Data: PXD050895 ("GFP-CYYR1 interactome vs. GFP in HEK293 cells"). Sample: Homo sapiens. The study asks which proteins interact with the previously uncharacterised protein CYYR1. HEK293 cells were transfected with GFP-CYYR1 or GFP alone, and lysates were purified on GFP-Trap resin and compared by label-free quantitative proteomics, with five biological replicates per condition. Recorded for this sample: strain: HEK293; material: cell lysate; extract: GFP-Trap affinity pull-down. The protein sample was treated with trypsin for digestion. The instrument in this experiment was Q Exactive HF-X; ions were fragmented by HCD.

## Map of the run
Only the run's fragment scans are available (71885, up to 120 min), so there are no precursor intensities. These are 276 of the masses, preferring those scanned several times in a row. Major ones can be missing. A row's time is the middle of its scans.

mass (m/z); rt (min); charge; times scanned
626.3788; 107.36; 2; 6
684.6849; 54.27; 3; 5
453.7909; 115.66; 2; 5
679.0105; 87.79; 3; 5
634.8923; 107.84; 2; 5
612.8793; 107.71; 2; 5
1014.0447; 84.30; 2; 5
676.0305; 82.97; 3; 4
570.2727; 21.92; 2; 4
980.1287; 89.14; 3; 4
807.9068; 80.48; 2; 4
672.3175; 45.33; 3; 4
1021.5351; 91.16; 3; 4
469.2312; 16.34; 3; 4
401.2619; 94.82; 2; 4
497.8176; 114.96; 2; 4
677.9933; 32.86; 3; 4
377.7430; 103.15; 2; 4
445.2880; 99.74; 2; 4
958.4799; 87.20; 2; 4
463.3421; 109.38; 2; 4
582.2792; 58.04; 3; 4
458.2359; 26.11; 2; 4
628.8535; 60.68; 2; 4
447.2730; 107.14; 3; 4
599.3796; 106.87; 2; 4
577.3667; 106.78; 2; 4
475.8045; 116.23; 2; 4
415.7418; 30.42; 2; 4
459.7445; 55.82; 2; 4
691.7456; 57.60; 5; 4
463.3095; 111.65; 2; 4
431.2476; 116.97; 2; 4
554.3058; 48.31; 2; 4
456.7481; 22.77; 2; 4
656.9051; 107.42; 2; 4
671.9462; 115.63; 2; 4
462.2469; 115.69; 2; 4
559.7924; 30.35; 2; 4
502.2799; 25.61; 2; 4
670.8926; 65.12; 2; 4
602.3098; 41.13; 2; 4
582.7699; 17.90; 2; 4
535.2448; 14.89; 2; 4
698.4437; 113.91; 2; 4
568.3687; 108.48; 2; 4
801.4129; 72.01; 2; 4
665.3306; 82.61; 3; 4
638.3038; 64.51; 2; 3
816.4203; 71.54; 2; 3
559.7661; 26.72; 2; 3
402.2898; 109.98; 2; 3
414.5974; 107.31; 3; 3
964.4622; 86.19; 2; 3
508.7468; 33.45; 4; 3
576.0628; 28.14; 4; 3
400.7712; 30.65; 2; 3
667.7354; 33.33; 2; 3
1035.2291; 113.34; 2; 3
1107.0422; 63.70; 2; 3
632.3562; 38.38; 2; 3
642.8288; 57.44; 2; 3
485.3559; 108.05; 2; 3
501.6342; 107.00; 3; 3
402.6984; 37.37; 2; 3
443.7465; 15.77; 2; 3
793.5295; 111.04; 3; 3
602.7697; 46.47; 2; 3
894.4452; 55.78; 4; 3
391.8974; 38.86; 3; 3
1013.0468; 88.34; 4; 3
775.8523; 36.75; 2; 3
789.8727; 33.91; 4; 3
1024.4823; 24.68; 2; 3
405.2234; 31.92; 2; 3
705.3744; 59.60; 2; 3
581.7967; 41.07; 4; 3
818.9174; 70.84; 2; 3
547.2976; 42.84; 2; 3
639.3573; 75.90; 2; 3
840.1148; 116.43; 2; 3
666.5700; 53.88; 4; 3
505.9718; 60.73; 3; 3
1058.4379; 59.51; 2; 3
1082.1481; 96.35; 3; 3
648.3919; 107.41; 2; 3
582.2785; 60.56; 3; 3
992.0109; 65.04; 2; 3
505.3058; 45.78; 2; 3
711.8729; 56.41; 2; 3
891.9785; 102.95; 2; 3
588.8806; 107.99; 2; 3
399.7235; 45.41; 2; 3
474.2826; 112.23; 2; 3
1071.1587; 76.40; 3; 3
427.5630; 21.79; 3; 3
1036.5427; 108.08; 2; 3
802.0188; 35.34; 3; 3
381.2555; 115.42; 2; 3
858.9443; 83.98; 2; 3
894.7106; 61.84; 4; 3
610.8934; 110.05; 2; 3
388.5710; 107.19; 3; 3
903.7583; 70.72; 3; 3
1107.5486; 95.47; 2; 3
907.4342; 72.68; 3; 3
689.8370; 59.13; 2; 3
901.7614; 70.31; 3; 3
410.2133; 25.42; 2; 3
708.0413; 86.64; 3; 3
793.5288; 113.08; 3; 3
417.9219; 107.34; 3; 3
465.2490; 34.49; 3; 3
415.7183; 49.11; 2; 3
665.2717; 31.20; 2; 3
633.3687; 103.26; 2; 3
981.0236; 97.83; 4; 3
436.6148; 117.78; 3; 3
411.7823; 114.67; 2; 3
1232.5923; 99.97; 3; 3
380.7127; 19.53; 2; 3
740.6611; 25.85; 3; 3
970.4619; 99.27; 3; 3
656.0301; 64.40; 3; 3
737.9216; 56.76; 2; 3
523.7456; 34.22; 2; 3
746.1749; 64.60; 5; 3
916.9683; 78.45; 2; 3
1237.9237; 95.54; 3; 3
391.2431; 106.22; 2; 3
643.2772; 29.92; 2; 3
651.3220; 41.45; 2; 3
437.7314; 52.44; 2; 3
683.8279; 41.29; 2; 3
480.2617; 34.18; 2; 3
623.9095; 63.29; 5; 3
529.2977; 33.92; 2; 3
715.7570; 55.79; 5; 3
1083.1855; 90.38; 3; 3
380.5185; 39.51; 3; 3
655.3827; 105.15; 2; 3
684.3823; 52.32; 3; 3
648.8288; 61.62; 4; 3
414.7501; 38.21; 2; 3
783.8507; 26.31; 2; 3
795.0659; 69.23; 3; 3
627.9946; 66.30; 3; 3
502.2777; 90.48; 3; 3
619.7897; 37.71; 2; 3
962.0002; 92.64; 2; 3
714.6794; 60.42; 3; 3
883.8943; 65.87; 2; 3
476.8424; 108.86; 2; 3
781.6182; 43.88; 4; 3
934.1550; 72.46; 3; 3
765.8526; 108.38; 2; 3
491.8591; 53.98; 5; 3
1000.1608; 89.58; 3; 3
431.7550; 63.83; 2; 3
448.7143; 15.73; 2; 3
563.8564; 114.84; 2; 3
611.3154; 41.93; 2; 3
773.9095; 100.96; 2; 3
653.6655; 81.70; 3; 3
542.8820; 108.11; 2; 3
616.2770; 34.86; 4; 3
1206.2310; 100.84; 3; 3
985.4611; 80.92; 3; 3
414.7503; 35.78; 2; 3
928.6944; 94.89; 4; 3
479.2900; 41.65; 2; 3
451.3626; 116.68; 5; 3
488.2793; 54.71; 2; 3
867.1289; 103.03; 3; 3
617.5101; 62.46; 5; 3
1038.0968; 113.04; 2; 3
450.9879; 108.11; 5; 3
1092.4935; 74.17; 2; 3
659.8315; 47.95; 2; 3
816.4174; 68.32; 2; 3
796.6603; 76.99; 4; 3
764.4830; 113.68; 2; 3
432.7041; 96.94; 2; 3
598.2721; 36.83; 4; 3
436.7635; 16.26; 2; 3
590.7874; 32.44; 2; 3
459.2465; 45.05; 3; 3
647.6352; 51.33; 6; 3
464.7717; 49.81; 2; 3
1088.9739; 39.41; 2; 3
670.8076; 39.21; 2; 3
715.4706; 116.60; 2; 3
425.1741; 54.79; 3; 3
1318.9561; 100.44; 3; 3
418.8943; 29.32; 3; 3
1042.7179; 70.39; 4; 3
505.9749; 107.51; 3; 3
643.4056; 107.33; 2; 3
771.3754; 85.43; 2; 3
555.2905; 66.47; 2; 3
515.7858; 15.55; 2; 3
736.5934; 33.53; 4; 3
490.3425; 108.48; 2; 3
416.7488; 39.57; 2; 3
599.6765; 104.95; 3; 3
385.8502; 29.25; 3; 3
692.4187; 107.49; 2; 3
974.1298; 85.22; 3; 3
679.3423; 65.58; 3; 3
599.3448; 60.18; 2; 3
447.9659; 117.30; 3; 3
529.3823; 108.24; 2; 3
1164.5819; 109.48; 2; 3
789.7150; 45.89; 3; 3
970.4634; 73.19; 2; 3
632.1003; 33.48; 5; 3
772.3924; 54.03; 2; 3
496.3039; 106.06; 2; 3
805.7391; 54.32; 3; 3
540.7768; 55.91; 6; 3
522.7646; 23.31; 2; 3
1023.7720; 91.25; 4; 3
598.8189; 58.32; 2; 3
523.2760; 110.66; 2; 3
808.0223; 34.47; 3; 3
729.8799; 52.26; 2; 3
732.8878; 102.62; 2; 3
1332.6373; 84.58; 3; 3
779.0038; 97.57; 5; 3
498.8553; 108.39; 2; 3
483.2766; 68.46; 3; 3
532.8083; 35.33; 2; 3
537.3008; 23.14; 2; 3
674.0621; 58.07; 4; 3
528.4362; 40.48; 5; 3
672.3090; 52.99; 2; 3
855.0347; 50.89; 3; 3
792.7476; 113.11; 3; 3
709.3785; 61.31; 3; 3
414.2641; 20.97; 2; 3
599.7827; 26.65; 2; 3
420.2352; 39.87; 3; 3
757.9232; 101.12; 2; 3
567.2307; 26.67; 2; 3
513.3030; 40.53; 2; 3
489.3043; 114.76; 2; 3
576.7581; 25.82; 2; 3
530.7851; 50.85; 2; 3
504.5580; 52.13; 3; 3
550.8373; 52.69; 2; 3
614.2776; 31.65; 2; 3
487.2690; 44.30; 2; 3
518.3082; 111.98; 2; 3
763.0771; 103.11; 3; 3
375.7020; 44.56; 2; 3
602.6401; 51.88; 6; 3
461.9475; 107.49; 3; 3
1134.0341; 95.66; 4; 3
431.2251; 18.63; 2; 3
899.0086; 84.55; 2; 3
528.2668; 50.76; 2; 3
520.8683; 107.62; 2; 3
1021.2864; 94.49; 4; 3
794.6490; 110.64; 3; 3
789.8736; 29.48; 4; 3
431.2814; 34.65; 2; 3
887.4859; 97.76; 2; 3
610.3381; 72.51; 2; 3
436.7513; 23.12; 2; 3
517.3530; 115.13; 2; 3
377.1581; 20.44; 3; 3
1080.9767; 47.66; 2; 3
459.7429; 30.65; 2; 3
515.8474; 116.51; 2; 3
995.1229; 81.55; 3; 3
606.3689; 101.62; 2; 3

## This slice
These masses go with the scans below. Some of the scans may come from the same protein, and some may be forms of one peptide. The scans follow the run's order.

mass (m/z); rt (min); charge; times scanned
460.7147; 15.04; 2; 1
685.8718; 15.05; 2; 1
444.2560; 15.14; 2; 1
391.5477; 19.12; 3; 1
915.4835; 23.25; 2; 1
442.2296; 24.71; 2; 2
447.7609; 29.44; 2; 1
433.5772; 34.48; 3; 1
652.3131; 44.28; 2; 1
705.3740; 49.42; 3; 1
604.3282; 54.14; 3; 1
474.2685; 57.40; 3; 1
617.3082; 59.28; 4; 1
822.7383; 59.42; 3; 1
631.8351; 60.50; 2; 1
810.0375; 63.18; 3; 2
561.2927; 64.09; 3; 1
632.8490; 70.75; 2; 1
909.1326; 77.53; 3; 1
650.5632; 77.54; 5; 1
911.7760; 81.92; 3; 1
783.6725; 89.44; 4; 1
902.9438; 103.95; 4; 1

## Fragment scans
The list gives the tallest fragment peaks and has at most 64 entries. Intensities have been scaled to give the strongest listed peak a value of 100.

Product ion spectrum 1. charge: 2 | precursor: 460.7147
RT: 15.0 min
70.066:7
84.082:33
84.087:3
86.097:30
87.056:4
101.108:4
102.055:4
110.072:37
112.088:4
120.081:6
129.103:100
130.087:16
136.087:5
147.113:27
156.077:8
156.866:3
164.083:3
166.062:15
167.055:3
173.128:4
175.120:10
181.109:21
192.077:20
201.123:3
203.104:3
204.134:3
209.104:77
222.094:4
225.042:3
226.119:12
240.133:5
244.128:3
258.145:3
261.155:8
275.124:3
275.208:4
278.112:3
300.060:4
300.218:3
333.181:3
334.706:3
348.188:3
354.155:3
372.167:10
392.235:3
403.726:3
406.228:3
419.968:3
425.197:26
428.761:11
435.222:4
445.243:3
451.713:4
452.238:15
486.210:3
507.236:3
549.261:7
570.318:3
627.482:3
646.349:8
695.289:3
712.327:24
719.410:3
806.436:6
Assigned peaks: 147.11 [y1], 261.16 [y2], 348.19 [y3], 435.22 [y4], 549.26 [y5], 712.33 [y6], 425.20 [y7 2+], 209.10 [b2], 372.17 [b3], 486.21 [b4], 129.10 [y1-H2O], 130.09 [y1-NH3], 244.13 [y2-NH3], 354.16 [b3-H2O], 181.11 [a2], 451.71 [precursor-H2O 2+], 278.11 [internal YN], 84.08 [imm(K-NH3)], 87.06 [imm(N)], 101.11 [imm(K)], 110.07 [imm(H)]
Sequence: AHYNSSNK
ID confidence: 0.99
Next best: nothing close

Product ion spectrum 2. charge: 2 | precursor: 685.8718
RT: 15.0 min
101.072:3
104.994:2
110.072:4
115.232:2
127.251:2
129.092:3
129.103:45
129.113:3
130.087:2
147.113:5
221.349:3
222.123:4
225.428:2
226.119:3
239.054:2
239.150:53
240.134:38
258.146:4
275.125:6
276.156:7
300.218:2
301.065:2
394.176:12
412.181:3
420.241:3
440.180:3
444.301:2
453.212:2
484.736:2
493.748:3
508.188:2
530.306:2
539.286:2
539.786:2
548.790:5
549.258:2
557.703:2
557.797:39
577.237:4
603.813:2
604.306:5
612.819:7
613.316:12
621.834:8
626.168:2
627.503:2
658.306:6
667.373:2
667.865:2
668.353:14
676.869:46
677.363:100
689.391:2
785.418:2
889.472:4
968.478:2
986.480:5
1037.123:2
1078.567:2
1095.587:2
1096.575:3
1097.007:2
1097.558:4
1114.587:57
Assigned peaks: 147.11 [y1], 276.16 [y2], 689.39 [y5], 889.47 [y7], 1114.59 [y9], 557.80 [y9 2+], 621.83 [y10 2+], 1095.59 [b9], 612.82 [b10 2+], 129.10 [y1-H2O], 130.09 [y1-NH3], 258.15 [y2-H2O], 1096.58 [y9-H2O], 1097.56 [y9-NH3], 548.79 [y9-H2O 2+], 239.15 [b2-H2O], 240.13 [b2-NH3], 1078.57 [b9-NH3], 539.29 [b9-H2O 2+], 539.79 [b9-NH3 2+], 603.81 [b10-H2O 2+], 604.31 [b10-NH3 2+], 101.07 [a1], 676.87 [precursor-H2O 2+], 677.36 [precursor-NH3 2+], 226.12 [internal PQ], 129.11 [imm(R)]
Sequence: QKPQAERKEEK
ID confidence: 0.99
Next best: nothing close

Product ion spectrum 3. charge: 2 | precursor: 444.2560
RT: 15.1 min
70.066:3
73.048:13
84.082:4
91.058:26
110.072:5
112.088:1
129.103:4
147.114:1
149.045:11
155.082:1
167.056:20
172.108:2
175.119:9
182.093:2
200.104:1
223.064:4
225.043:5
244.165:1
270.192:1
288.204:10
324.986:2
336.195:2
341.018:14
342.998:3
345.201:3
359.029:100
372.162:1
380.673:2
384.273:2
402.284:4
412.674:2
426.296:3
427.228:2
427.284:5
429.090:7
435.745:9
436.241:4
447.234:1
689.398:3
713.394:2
Assigned peaks: 175.12 [y1], 713.39 [b6], 435.75 [precursor-NH3 2+], 84.08 [imm(K-NH3)], 112.09 [imm(R-NH3)]
Sequence: RVEEAKR
ID confidence: 0.40
Next best: GPRTSTIR [0.05]; something else [0.55]

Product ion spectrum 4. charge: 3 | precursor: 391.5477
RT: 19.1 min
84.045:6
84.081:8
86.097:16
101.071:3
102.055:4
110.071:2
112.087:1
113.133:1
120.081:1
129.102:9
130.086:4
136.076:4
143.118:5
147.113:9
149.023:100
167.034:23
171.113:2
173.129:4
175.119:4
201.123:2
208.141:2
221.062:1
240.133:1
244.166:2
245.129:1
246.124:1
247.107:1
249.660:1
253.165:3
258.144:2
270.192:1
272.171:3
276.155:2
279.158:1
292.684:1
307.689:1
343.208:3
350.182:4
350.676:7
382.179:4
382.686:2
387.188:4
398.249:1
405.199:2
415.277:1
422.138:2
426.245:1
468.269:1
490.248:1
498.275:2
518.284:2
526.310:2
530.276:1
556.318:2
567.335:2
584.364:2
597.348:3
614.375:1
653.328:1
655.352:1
Assigned peaks: 147.11 [y1], 276.16 [y2], 405.20 [y3], 518.28 [y4], 530.28 [y8 2+], 270.19 [b2], 398.25 [b3], 526.31 [b4], 655.35 [b5], 129.10 [y1-H2O], 130.09 [y1-NH3], 258.14 [y2-H2O], 387.19 [y3-H2O], 253.17 [b2-NH3], 84.05 [imm(E-H2O)], 84.08 [imm(K-NH3)], 86.10 [imm(L/I)], 101.07 [imm(Q)], 102.06 [imm(E)], 112.09 [imm(R-NH3)]
Sequence: IRQQEIEEK
ID confidence: 0.99
Next best: nothing close

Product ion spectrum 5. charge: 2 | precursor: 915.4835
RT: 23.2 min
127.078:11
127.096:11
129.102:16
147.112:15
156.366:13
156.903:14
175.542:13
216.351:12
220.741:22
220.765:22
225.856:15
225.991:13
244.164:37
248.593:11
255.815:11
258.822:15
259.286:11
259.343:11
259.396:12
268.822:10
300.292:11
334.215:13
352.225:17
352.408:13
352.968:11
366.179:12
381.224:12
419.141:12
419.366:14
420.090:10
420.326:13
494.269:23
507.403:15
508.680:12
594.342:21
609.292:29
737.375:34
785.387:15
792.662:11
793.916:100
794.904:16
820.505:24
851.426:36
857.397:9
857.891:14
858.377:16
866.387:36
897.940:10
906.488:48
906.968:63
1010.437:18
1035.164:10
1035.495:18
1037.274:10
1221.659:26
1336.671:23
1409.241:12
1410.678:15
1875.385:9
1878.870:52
Assigned peaks: 147.11 [y1], 244.16 [y2], 381.22 [y3], 594.34 [y5], 820.51 [y7], 1221.66 [y11], 1336.67 [y12], 737.38 [y13 2+], 793.92 [y14 2+], 851.43 [y15 2+], 494.27 [b4], 609.29 [b5], 1010.44 [b9], 129.10 [y1-H2O], 785.39 [b14-NH3 2+], 906.97 [precursor-NH3 2+]
Sequence: KDLHDANTDLIGRHPK
ID confidence: 0.99
Next best: nothing close

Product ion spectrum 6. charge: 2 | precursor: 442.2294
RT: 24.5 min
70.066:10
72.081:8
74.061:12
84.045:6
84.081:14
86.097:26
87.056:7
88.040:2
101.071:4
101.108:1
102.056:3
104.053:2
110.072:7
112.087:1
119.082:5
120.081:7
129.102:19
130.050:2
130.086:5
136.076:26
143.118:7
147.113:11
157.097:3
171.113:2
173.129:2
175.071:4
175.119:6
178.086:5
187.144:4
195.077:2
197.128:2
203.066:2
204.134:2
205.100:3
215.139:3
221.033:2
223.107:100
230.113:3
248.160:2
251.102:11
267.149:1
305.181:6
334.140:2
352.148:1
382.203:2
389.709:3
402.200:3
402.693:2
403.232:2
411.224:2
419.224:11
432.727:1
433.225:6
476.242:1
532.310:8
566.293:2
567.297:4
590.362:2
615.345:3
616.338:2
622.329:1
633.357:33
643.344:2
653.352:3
Assigned peaks: 147.11 [y1], 248.16 [y2], 305.18 [y3], 419.22 [y4], 532.31 [y5], 633.36 [y6], 251.10 [b2], 352.15 [b3], 129.10 [y1-H2O], 130.09 [y1-NH3], 402.20 [y4-NH3], 615.35 [y6-H2O], 389.71 [y7-H2O 2+], 334.14 [b3-H2O], 223.11 [a2], 433.23 [precursor-H2O 2+], 187.14 [internal TL-CO], 197.13 [internal TL-H2O], 215.14 [internal TL], 74.06 [imm(T)], 84.08 [imm(K-NH3)], 86.10 [imm(L/I)], 87.06 [imm(N)], 101.11 [imm(K)], 136.08 [imm(Y)]
Sequence: SYTLNGTK
ID confidence: 0.99
Next best: nothing close

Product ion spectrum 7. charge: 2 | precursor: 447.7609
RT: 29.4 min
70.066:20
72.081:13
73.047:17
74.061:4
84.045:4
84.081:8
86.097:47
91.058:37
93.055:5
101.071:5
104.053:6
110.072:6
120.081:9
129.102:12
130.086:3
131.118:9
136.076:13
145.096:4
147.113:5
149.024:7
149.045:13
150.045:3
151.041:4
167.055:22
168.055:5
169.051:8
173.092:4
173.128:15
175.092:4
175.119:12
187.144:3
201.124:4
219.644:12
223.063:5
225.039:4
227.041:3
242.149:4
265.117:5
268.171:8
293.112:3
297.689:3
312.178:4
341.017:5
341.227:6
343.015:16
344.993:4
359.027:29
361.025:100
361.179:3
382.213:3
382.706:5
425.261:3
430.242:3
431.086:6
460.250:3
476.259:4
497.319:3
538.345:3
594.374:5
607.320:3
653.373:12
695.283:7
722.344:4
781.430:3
Assigned peaks: 175.12 [y1], 312.18 [y2], 425.26 [y3], 538.35 [y4], 653.37 [y5], 781.43 [y6], 242.15 [b2], 382.21 [y6-H2O 2+], 382.71 [y6-NH3 2+], 84.05 [imm(Q-NH3)], 86.10 [imm(L/I)], 101.07 [imm(Q)], 110.07 [imm(H)]
Sequence: LQDLIHR
ID confidence: 0.98
Next best: nothing close

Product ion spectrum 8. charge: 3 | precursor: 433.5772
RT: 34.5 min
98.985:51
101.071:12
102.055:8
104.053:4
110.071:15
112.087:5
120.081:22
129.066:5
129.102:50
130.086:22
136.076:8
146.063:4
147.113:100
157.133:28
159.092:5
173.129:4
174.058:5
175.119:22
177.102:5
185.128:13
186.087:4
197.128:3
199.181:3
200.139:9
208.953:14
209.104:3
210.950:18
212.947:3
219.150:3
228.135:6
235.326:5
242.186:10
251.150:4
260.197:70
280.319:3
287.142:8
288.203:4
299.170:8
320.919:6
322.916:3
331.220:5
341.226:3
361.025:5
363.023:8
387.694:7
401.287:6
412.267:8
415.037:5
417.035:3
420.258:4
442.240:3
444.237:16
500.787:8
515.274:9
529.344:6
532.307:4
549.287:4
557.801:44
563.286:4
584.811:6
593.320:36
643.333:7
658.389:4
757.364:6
Assigned peaks: 175.12 [y1], 331.22 [y2], 387.69 [y6 2+], 444.24 [y7 2+], 557.80 [y9 2+], 593.32 [y10 2+], 185.13 [b2], 299.17 [b3], 757.36 [y6-NH3], 549.29 [y9-NH3 2+], 584.81 [y10-NH3 2+], 157.13 [a2], 102.06 [imm(E)], 112.09 [imm(R-NH3)]
Sequence: LANLINAEERR
ID confidence: 0.99
Next best: nothing close

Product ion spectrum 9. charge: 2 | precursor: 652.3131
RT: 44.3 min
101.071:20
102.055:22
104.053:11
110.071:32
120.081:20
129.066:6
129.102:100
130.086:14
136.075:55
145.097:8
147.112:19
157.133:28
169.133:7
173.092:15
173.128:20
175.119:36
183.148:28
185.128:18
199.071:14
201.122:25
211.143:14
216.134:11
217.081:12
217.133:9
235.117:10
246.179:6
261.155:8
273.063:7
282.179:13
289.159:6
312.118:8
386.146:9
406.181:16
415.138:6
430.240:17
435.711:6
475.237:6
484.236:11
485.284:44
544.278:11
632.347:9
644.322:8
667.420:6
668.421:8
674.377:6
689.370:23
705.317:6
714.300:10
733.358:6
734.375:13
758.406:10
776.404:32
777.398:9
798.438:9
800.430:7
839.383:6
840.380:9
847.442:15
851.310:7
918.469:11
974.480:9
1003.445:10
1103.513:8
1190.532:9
Assigned peaks: 175.12 [y1], 430.24 [y4], 544.28 [y5], 758.41 [y7], 974.48 [y9], 1103.51 [y10], 1190.53 [y11], 435.71 [y8-NH3 2+], 312.12 [b3-H2O], 173.09 [a2], 102.06 [imm(E)]
Sequence: [Acetyl]-ASESETLNPSAR
ID confidence: 0.90
Next best: nothing close

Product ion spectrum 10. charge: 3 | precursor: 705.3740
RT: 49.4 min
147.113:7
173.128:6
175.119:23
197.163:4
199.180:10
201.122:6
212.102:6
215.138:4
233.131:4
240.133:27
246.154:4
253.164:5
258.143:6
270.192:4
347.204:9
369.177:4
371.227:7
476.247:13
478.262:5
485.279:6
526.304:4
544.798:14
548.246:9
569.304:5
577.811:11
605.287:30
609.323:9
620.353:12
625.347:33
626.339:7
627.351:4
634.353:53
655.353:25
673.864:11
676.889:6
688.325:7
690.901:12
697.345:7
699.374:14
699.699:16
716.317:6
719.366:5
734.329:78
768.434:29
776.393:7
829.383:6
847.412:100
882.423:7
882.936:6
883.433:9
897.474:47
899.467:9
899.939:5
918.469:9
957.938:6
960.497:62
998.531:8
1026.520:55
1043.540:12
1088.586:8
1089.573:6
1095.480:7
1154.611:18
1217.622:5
Relative to scan 4, this peptide measures about 941.48 Da heavier. Recurring here: scan 4's b2, b4 and b5. Moved by the same mass: that scan's y1 to 1088.59 (y9 here), y2 to 1217.62 (y10 here).
Assigned peaks: 175.12 [y1], 246.15 [y2], 347.20 [y3], 476.25 [y4], 605.29 [y5], 734.33 [y6], 847.41 [y7], 960.50 [y8], 1088.59 [y9], 544.80 [y9 2+], 1217.62 [y10], 609.32 [y10 2+], 270.19 [b2], 526.30 [b4], 655.35 [b5], 768.43 [b6], 897.47 [b7], 1026.52 [b8], 1154.61 [b9], 577.81 [b9 2+], 634.35 [b10 2+], 690.90 [b11 2+], 716.32 [y6-H2O], 253.16 [b2-NH3], 569.30 [b9-NH3 2+], 625.35 [b10-H2O 2+], 627.35 [a5], 699.37 [precursor-H2O 3+], 699.70 [precursor-NH3 3+], 240.13 [internal EK-H2O], 258.14 [internal EK], 371.23 [internal EKL]
Sequence: IRQQEIEEKLIEEETAR
ID confidence: 0.99
Next best: nothing close

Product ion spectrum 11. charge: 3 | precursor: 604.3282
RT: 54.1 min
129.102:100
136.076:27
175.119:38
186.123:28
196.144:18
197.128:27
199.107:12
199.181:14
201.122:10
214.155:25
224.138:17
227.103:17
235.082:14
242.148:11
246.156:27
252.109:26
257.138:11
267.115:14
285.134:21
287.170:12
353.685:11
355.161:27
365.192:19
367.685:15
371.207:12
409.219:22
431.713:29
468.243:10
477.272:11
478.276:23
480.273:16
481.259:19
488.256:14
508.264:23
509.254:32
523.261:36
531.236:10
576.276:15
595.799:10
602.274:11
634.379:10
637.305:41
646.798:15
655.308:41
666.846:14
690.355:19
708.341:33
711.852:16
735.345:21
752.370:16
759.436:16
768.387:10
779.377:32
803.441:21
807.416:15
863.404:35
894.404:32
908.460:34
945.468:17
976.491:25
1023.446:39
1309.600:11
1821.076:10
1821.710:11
Assigned peaks: 477.27 [y4], 807.42 [y7], 908.46 [y8], 666.85 [y12 2+], 252.11 [b2], 365.19 [b3], 478.28 [b4], 690.36 [b6], 803.44 [b7], 129.10 [y1-H2O], 235.08 [b2-NH3]
Sequence: NHLLPDIVTCVQSSRK selected as M+1
ID confidence: 0.90
Next best: nothing close

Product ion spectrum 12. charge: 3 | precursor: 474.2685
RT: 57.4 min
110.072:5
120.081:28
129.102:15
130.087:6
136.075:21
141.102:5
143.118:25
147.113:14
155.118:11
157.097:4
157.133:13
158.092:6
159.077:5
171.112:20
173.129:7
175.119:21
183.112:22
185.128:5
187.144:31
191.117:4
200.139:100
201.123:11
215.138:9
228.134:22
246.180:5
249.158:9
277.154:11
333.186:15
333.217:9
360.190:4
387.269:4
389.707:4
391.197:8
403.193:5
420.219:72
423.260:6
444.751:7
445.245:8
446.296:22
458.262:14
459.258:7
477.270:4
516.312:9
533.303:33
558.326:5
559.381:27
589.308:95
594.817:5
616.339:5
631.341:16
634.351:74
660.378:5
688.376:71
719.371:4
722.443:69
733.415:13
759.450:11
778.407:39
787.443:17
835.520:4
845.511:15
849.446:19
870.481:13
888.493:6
Assigned peaks: 175.12 [y1], 333.19 [y3], 420.22 [y4], 533.30 [y5], 634.35 [y6], 733.42 [y7], 589.31 [b5], 688.38 [b6], 787.44 [b7], 888.49 [b8], 444.75 [b8 2+], 158.09 [y1-NH3], 403.19 [y4-NH3], 616.34 [y6-H2O], 870.48 [b8-H2O], 660.38 [a6], 759.45 [a7], 143.12 [internal IG-CO], 159.08 [internal GT], 171.11 [internal IG], 173.13 [internal VT-CO], 183.11 [internal VT-H2O], 187.14 [internal TL-CO], 201.12 [internal VT], 215.14 [internal TL], 120.08 [imm(F)]
Sequence: RIGFDVVTLSGTR
ID confidence: 0.99
Next best: nothing close

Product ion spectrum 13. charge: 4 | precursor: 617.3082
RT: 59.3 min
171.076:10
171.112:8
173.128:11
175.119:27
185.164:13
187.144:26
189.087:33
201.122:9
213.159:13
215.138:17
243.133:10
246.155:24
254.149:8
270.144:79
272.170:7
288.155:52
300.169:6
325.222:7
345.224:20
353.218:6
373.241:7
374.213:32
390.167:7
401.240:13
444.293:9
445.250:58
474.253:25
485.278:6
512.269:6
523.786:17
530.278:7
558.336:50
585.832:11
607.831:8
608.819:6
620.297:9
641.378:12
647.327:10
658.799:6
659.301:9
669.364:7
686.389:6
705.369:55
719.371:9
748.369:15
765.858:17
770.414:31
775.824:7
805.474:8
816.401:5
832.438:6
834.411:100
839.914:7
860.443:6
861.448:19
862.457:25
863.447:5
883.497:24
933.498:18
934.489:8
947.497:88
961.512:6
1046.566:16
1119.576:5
Assigned peaks: 175.12 [y1], 345.22 [y3], 444.29 [y4], 558.34 [y5], 686.39 [y6], 215.14 [b2], 765.86 [b13 2+], 669.36 [y6-NH3], 187.14 [a2]
Sequence: TLFSTHYHSLVEDYSQNVAVR
ID confidence: 0.90
Next best: nothing close

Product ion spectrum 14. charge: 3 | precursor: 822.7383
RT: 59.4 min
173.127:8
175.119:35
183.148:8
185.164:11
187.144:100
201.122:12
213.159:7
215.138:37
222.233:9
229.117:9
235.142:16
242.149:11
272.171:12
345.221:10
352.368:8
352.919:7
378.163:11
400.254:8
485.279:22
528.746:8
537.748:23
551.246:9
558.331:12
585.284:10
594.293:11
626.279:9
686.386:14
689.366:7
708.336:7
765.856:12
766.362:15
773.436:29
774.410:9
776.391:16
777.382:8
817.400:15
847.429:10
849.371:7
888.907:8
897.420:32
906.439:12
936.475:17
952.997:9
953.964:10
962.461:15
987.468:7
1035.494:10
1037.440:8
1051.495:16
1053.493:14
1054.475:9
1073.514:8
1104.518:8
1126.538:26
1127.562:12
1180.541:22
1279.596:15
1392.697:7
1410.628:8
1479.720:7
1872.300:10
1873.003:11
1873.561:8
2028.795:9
The same neutral mass as scan 13, in a different charge state and at about the same time. Shared peaks include scan 13's b2, b13 2+, y1, y3, y5 and y6.
Assigned peaks: 175.12 [y1], 345.22 [y3], 558.33 [y5], 686.39 [y6], 773.44 [y7], 936.48 [y8], 1051.50 [y9], 1180.54 [y10], 1279.60 [y11], 1392.70 [y12], 1479.72 [y13], 1126.54 [y19 2+], 215.14 [b2], 987.47 [b8], 537.75 [b9 2+], 594.29 [b10 2+], 708.34 [b12 2+], 765.86 [b13 2+], 528.75 [b9-H2O 2+], 585.28 [b10-H2O 2+], 187.14 [a2], 173.13 [internal SL-CO], 185.16 [internal LV-CO], 201.12 [internal SL], 213.16 [internal LV], 229.12 [internal VE], 766.36 [b13 2+ iso1]
Sequence: TLFSTHYHSLVEDYSQNVAVR
ID confidence: 0.99
Next best: nothing close

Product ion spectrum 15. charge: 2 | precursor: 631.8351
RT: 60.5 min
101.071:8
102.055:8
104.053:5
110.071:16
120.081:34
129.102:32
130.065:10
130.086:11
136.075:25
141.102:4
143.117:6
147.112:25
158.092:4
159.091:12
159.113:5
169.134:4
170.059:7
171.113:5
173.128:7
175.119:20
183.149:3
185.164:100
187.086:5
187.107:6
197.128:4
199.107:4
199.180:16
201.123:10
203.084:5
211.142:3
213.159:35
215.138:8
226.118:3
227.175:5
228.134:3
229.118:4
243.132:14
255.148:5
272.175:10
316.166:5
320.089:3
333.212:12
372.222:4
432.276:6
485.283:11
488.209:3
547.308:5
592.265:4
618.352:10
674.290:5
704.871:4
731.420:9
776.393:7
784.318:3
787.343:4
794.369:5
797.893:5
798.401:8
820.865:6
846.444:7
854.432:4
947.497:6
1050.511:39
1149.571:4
Assigned peaks: 147.11 [y1], 333.21 [y3], 432.28 [y4], 547.31 [y5], 618.35 [y6], 731.42 [y7], 846.44 [y8], 947.50 [y9], 1050.51 [y10], 1149.57 [y11], 213.16 [b2], 316.17 [b3], 129.10 [y1-H2O], 130.09 [y1-NH3], 185.16 [a2], 159.11 [internal VS-CO], 187.11 [internal VS], 201.12 [internal DI-CO], 203.08 [internal VC], 229.12 [internal DI], 320.09 [internal CTD]
Sequence: LVCTDIADVSVK
ID confidence: 0.99
Next best: nothing close

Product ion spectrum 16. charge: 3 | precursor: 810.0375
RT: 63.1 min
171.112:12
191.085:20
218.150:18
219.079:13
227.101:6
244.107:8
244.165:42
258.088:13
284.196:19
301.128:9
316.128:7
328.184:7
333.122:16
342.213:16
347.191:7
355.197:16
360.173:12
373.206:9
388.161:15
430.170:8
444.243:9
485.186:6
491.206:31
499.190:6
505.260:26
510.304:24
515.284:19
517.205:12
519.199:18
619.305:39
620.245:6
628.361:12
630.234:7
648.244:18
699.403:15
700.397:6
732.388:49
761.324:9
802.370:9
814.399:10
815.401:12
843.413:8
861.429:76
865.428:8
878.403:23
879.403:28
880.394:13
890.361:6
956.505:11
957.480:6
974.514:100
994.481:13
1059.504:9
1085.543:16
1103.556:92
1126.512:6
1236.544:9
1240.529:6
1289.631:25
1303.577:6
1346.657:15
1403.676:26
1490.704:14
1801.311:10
Assigned peaks: 244.17 [y2], 373.21 [y3], 444.24 [y4], 515.28 [y5], 628.36 [y6], 699.40 [y7], 956.51 [y9], 1059.50 [y10], 1303.58 [y12], 342.21 [b4], 510.30 [b6], 865.43 [b9], 994.48 [b10], 1240.53 [b12], 355.20 [y3-H2O]
Sequence: KAAAPAPEEEMDECEQALAAEPK
ID confidence: 0.99
Next best: nothing close

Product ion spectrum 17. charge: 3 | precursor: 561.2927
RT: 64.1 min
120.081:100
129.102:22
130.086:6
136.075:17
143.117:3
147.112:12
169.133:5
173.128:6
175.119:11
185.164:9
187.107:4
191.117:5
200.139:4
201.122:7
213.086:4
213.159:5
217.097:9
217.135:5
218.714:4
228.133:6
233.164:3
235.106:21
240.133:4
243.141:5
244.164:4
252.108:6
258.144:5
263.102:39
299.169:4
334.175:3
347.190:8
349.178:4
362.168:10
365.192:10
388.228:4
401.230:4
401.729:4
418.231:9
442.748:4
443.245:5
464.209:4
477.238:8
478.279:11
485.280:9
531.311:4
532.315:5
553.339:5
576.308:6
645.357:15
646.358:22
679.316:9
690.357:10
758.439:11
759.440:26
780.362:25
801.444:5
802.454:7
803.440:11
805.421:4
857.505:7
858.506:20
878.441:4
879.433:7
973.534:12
Assigned peaks: 175.12 [y1], 349.18 [y3], 477.24 [y4], 576.31 [y5], 679.32 [y6], 780.36 [y7], 879.43 [y8], 252.11 [b2], 365.19 [b3], 478.28 [b4], 690.36 [b6], 803.44 [b7], 442.75 [b8-H2O 2+], 443.25 [b8-NH3 2+]
Sequence: NHLLPDIVTCVQSSR
ID confidence: 0.99
Next best: nothing close
Likely co-fragmented peptide: FDVINLAAEK (2+, m/z 560.30): 147.11 [y1], 263.10 [b2], 347.19 [y3], 362.17 [b3], 418.23 [y4], 531.31 [y5], 645.36 [y6], 758.44 [y7], 857.51 [y8]

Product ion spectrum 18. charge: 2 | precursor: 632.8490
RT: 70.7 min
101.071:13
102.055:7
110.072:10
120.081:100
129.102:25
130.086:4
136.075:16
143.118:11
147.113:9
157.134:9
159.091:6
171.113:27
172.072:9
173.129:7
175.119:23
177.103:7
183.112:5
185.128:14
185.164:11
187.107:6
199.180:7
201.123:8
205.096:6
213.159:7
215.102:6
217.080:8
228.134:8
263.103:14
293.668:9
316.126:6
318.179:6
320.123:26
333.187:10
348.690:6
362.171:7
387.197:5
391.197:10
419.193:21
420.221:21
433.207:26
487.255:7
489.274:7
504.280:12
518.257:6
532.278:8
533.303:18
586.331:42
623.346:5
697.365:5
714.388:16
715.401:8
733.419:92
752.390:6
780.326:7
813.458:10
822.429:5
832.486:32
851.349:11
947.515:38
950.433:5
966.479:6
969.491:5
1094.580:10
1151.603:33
Against scan 12, this peptide measures about 156.10 Da lighter. The peaks in common include scan 12's y1, y3, y4, y5 and y7. Shifted by that mass: that scan's b5 to 433.21 (b4 here), b6 to 532.28 (b5 here).
Assigned peaks: 175.12 [y1], 333.19 [y3], 420.22 [y4], 533.30 [y5], 733.42 [y7], 832.49 [y8], 947.52 [y9], 1094.58 [y10], 1151.60 [y11], 171.11 [b2], 318.18 [b3], 433.21 [b4], 532.28 [b5], 715.40 [y7-H2O], 143.12 [a2], 504.28 [a5], 173.13 [internal VT-CO], 177.10 [internal GF-CO], 183.11 [internal VT-H2O], 187.11 [internal DV-CO], 201.12 [internal VT], 205.10 [internal GF], 215.10 [internal DV], 263.10 [internal FD], 320.12 [internal GFD], 362.17 [internal FDV], 419.19 [internal GFDV], 120.08 [imm(F)]
Sequence: IGFDVVTLSGTR
ID confidence: 0.99
Next best: nothing close

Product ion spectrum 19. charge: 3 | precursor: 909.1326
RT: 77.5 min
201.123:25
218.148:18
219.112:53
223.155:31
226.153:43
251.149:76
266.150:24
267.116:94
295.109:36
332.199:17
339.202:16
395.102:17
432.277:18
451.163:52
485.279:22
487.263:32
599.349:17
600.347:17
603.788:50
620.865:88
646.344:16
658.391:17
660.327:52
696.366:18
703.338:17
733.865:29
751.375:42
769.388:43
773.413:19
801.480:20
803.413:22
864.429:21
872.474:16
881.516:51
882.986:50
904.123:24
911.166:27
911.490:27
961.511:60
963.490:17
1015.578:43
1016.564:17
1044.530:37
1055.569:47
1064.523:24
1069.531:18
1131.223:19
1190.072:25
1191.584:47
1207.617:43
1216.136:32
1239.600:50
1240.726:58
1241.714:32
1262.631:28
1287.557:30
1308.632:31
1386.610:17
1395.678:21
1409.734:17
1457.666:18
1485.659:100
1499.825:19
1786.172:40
Assigned peaks: none
Sequence: unassigned
A peptide near this m/z would explain some peaks: HVEVSQAPLPPAPAYLSSPLALPSQR (3+, m/z 909.16): 487.26 [y4], 600.35 [y5], 751.38 [b7], 881.52 [y8], 961.51 [b9], 1499.83 [y14]

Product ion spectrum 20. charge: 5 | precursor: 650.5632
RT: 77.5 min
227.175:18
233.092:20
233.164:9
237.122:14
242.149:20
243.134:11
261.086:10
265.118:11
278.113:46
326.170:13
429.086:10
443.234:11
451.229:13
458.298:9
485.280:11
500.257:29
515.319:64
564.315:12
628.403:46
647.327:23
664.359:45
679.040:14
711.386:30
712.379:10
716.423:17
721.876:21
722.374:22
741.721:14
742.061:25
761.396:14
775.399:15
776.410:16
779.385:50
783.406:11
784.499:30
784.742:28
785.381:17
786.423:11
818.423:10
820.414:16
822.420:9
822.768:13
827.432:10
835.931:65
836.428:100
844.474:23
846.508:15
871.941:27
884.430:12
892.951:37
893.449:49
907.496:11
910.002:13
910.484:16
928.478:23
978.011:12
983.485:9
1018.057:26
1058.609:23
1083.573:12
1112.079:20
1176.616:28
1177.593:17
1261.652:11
Assigned peaks: 458.30 [y4], 515.32 [y5], 628.40 [y6], 784.50 [y8], 227.18 [b2], 1018.06 [b17 2+], 679.04 [b17 3+], 1083.57 [b18 2+], 1112.08 [b19 2+], 741.72 [b19 3+], 1176.62 [b20 2+], 784.74 [b20 3+], 1261.65 [b22 2+], 907.50 [b8-NH3], 844.47 [b14-H2O 2+], 742.06 [b19 3+ iso1]
Sequence: ILLANRNEVFHREIISEMGELGVLGPTIK
ID confidence: 0.90
Next best: nothing close

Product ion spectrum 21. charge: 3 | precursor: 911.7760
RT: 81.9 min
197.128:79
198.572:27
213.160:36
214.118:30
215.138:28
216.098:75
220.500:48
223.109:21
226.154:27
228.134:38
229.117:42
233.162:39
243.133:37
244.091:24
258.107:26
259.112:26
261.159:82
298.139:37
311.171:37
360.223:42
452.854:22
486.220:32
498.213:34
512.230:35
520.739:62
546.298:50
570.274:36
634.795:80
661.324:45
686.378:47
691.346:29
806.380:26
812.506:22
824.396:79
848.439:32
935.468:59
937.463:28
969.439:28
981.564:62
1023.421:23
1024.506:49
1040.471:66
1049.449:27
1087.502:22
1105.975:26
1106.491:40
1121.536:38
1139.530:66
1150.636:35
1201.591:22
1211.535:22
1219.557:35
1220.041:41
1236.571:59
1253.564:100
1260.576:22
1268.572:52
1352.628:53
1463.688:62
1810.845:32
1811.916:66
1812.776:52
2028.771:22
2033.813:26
Assigned peaks: 360.22 [y3], 546.30 [y4], 661.32 [y5], 824.40 [y6], 937.46 [y7], 1024.51 [y8], 1253.56 [y10], 1352.63 [y11], 216.10 [b2], 806.38 [b8], 969.44 [b9], 1040.47 [b10], 520.74 [b10 2+], 1139.53 [b11], 570.27 [b11 2+], 1268.57 [b12], 634.80 [b12 2+], 691.35 [b13 2+], 1236.57 [y10-NH3], 512.23 [b10-NH3 2+], 1121.54 [b11-H2O], 1463.69 [b14-NH3], 213.16 [internal LV], 214.12 [internal VN], 215.14 [internal EL-CO], 229.12 [internal VE], 243.13 [internal EL]
Sequence: SQSFKGGNYAVELVNDSLYDWNVK
ID confidence: 0.99
Next best: nothing close

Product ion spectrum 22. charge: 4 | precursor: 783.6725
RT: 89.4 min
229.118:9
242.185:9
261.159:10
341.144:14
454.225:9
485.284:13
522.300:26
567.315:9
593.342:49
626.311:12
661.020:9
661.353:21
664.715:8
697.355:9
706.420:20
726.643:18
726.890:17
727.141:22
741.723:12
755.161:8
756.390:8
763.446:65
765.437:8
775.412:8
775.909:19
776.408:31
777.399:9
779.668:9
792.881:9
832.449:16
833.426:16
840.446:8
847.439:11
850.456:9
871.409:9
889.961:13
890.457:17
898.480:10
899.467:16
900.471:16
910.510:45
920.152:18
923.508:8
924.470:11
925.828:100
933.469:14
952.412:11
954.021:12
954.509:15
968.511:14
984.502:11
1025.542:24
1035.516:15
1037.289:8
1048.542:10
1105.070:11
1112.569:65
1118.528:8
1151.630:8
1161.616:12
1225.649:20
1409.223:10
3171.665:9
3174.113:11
Assigned peaks: 522.30 [y4], 593.34 [y5], 706.42 [y6], 763.45 [y7], 910.51 [y8], 1025.54 [y9], 1112.57 [y10], 1225.65 [y11], 661.02 [y17 3+], 1048.54 [y18 2+], 1105.07 [y19 2+], 1161.62 [y20 2+], 850.46 [y22 3+], 925.83 [y24 3+], 968.51 [y25 3+], 726.64 [y25 4+], 229.12 [b2], 697.36 [b6], 923.51 [b8], 1151.63 [b10], 776.41 [b13 2+], 833.43 [b14 2+], 889.96 [b15 2+], 954.02 [b16 2+], 567.32 [b10-H2O 2+], 242.19 [internal IK], 341.14 [internal PEN], 454.23 [internal PENL], 661.35 [y17 3+ iso1], 726.89 [y25 4+ iso1], 727.14 [y25 4+ iso2], 890.46 [b15 2+ iso1]
Sequence: DIKPENLLLDERDNLKISDFGLATVFR
ID confidence: 0.99
Next best: nothing close

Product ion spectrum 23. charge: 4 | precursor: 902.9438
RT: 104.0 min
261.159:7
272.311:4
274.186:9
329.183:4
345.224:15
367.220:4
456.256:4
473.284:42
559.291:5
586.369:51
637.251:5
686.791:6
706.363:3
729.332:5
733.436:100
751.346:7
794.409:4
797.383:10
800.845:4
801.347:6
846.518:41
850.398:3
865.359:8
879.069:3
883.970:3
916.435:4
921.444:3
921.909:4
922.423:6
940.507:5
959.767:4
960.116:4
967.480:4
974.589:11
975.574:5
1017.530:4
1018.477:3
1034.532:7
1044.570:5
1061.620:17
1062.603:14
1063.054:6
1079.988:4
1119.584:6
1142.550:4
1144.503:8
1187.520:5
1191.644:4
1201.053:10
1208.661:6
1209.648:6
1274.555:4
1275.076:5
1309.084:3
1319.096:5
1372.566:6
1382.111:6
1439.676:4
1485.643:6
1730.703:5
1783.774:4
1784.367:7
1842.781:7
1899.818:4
Assigned peaks: 274.19 [y2], 345.22 [y3], 473.28 [y4], 586.37 [y5], 733.44 [y6], 367.22 [y6 2+], 846.52 [y7], 974.59 [y8], 1061.62 [y9], 1208.66 [y10], 883.97 [y15 2+], 637.25 [b13 2+], 1372.57 [b14], 686.79 [b14 2+], 1485.64 [b15], 800.85 [b16 2+], 865.36 [b17 2+], 1842.78 [b18], 921.91 [b18 2+], 1899.82 [b19], 1079.99 [b21 2+], 1144.50 [b22 2+], 1201.05 [b23 2+], 879.07 [b25 3+], 1382.11 [b26 2+], 456.26 [y4-NH3], 1044.57 [y9-NH3], 1191.64 [y10-NH3], 1309.08 [b25-H2O 2+], 261.16 [internal LF], 329.18 [internal SQL], 801.35 [b16 2+ iso1]
Sequence: NADCS[Dehydrated]SGP[Oxidation]GQRVCVIDEIGKMELFSQLFIQAVR
ID confidence: 0.40
Next best: something else [0.60]

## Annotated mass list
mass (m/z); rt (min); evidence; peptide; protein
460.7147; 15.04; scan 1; AHYNSSNK; GCDH
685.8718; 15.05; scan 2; QKPQAERKEEK; EEF1G
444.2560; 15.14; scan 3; RVEEAKR (only a guess); ARGLU1, if the peptide is right
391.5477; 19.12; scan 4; IRQQEIEEK; ARGLU1
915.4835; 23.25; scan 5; KDLHDANTDLIGRHPK; SLC16A1
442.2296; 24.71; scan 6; SYTLNGTK; GCDH
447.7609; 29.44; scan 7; LQDLIHR; MTMR14 (or a close relative)
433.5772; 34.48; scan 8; LANLINAEERR; MSH6
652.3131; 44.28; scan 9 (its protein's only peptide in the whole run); [Acetyl]-ASESETLNPSAR; KDM4A (rests on one peptide)
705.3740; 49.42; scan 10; IRQQEIEEKLIEEETAR; ARGLU1
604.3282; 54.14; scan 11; NHLLPDIVTCVQSSRK selected as M+1; NTPCR
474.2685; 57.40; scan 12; RIGFDVVTLSGTR; NTPCR
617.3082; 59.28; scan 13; TLFSTHYHSLVEDYSQNVAVR; MSH6
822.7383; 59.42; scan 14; TLFSTHYHSLVEDYSQNVAVR; MSH6
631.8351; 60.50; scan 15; LVCTDIADVSVK; RNMT
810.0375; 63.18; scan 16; KAAAPAPEEEMDECEQALAAEPK; EEF1G
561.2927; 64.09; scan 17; NHLLPDIVTCVQSSR; NTPCR
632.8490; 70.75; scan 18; IGFDVVTLSGTR; NTPCR
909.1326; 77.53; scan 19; no label; -
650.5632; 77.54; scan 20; ILLANRNEVFHREIISEMGELGVLGPTIK; GCDH
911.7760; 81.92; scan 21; SQSFKGGNYAVELVNDSLYDWNVK; UBE2Q1
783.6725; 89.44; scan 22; DIKPENLLLDERDNLKISDFGLATVFR; CHEK1
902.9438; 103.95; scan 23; NADCS[Dehydrated]SGP[Oxidation]GQRVCVIDEIGKMELFSQLFIQAVR (only a guess); NTPCR, if the peptide is right

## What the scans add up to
- Scans 1, 6 and 20: 3 peptides of Glutaryl-CoA dehydrogenase, mitochondrial (GCDH, Q92947). These scans cover residues 83-111 and 195-210 of its 438 residues.
- Scans 2 and 16: 2 peptides of Elongation factor 1-gamma (EEF1G, P26641). These scans cover residues 242-275 of its 437 residues.
- Scans 4 and 10: 2 peptides of Arginine and glutamate-rich protein 1 (ARGLU1, Q9NWB6). These scans cover residues 116-132 of its 273 residues. Scan 3 may belong here too.
- Scans 8, 13 and 14: 2 peptides of DNA mismatch repair protein Msh6 (MSH6, P52701). These scans cover residues 1015-1025 and 1243-1263 of its 1360 residues.
- Scans 11, 12, 17 and 18: 4 peptides of Cancer-related nucleoside-triphosphatase (NTPCR, Q9BSD7). These scans cover residues 47-59 and 175-190 of its 190 residues. Scan 23 may belong here too.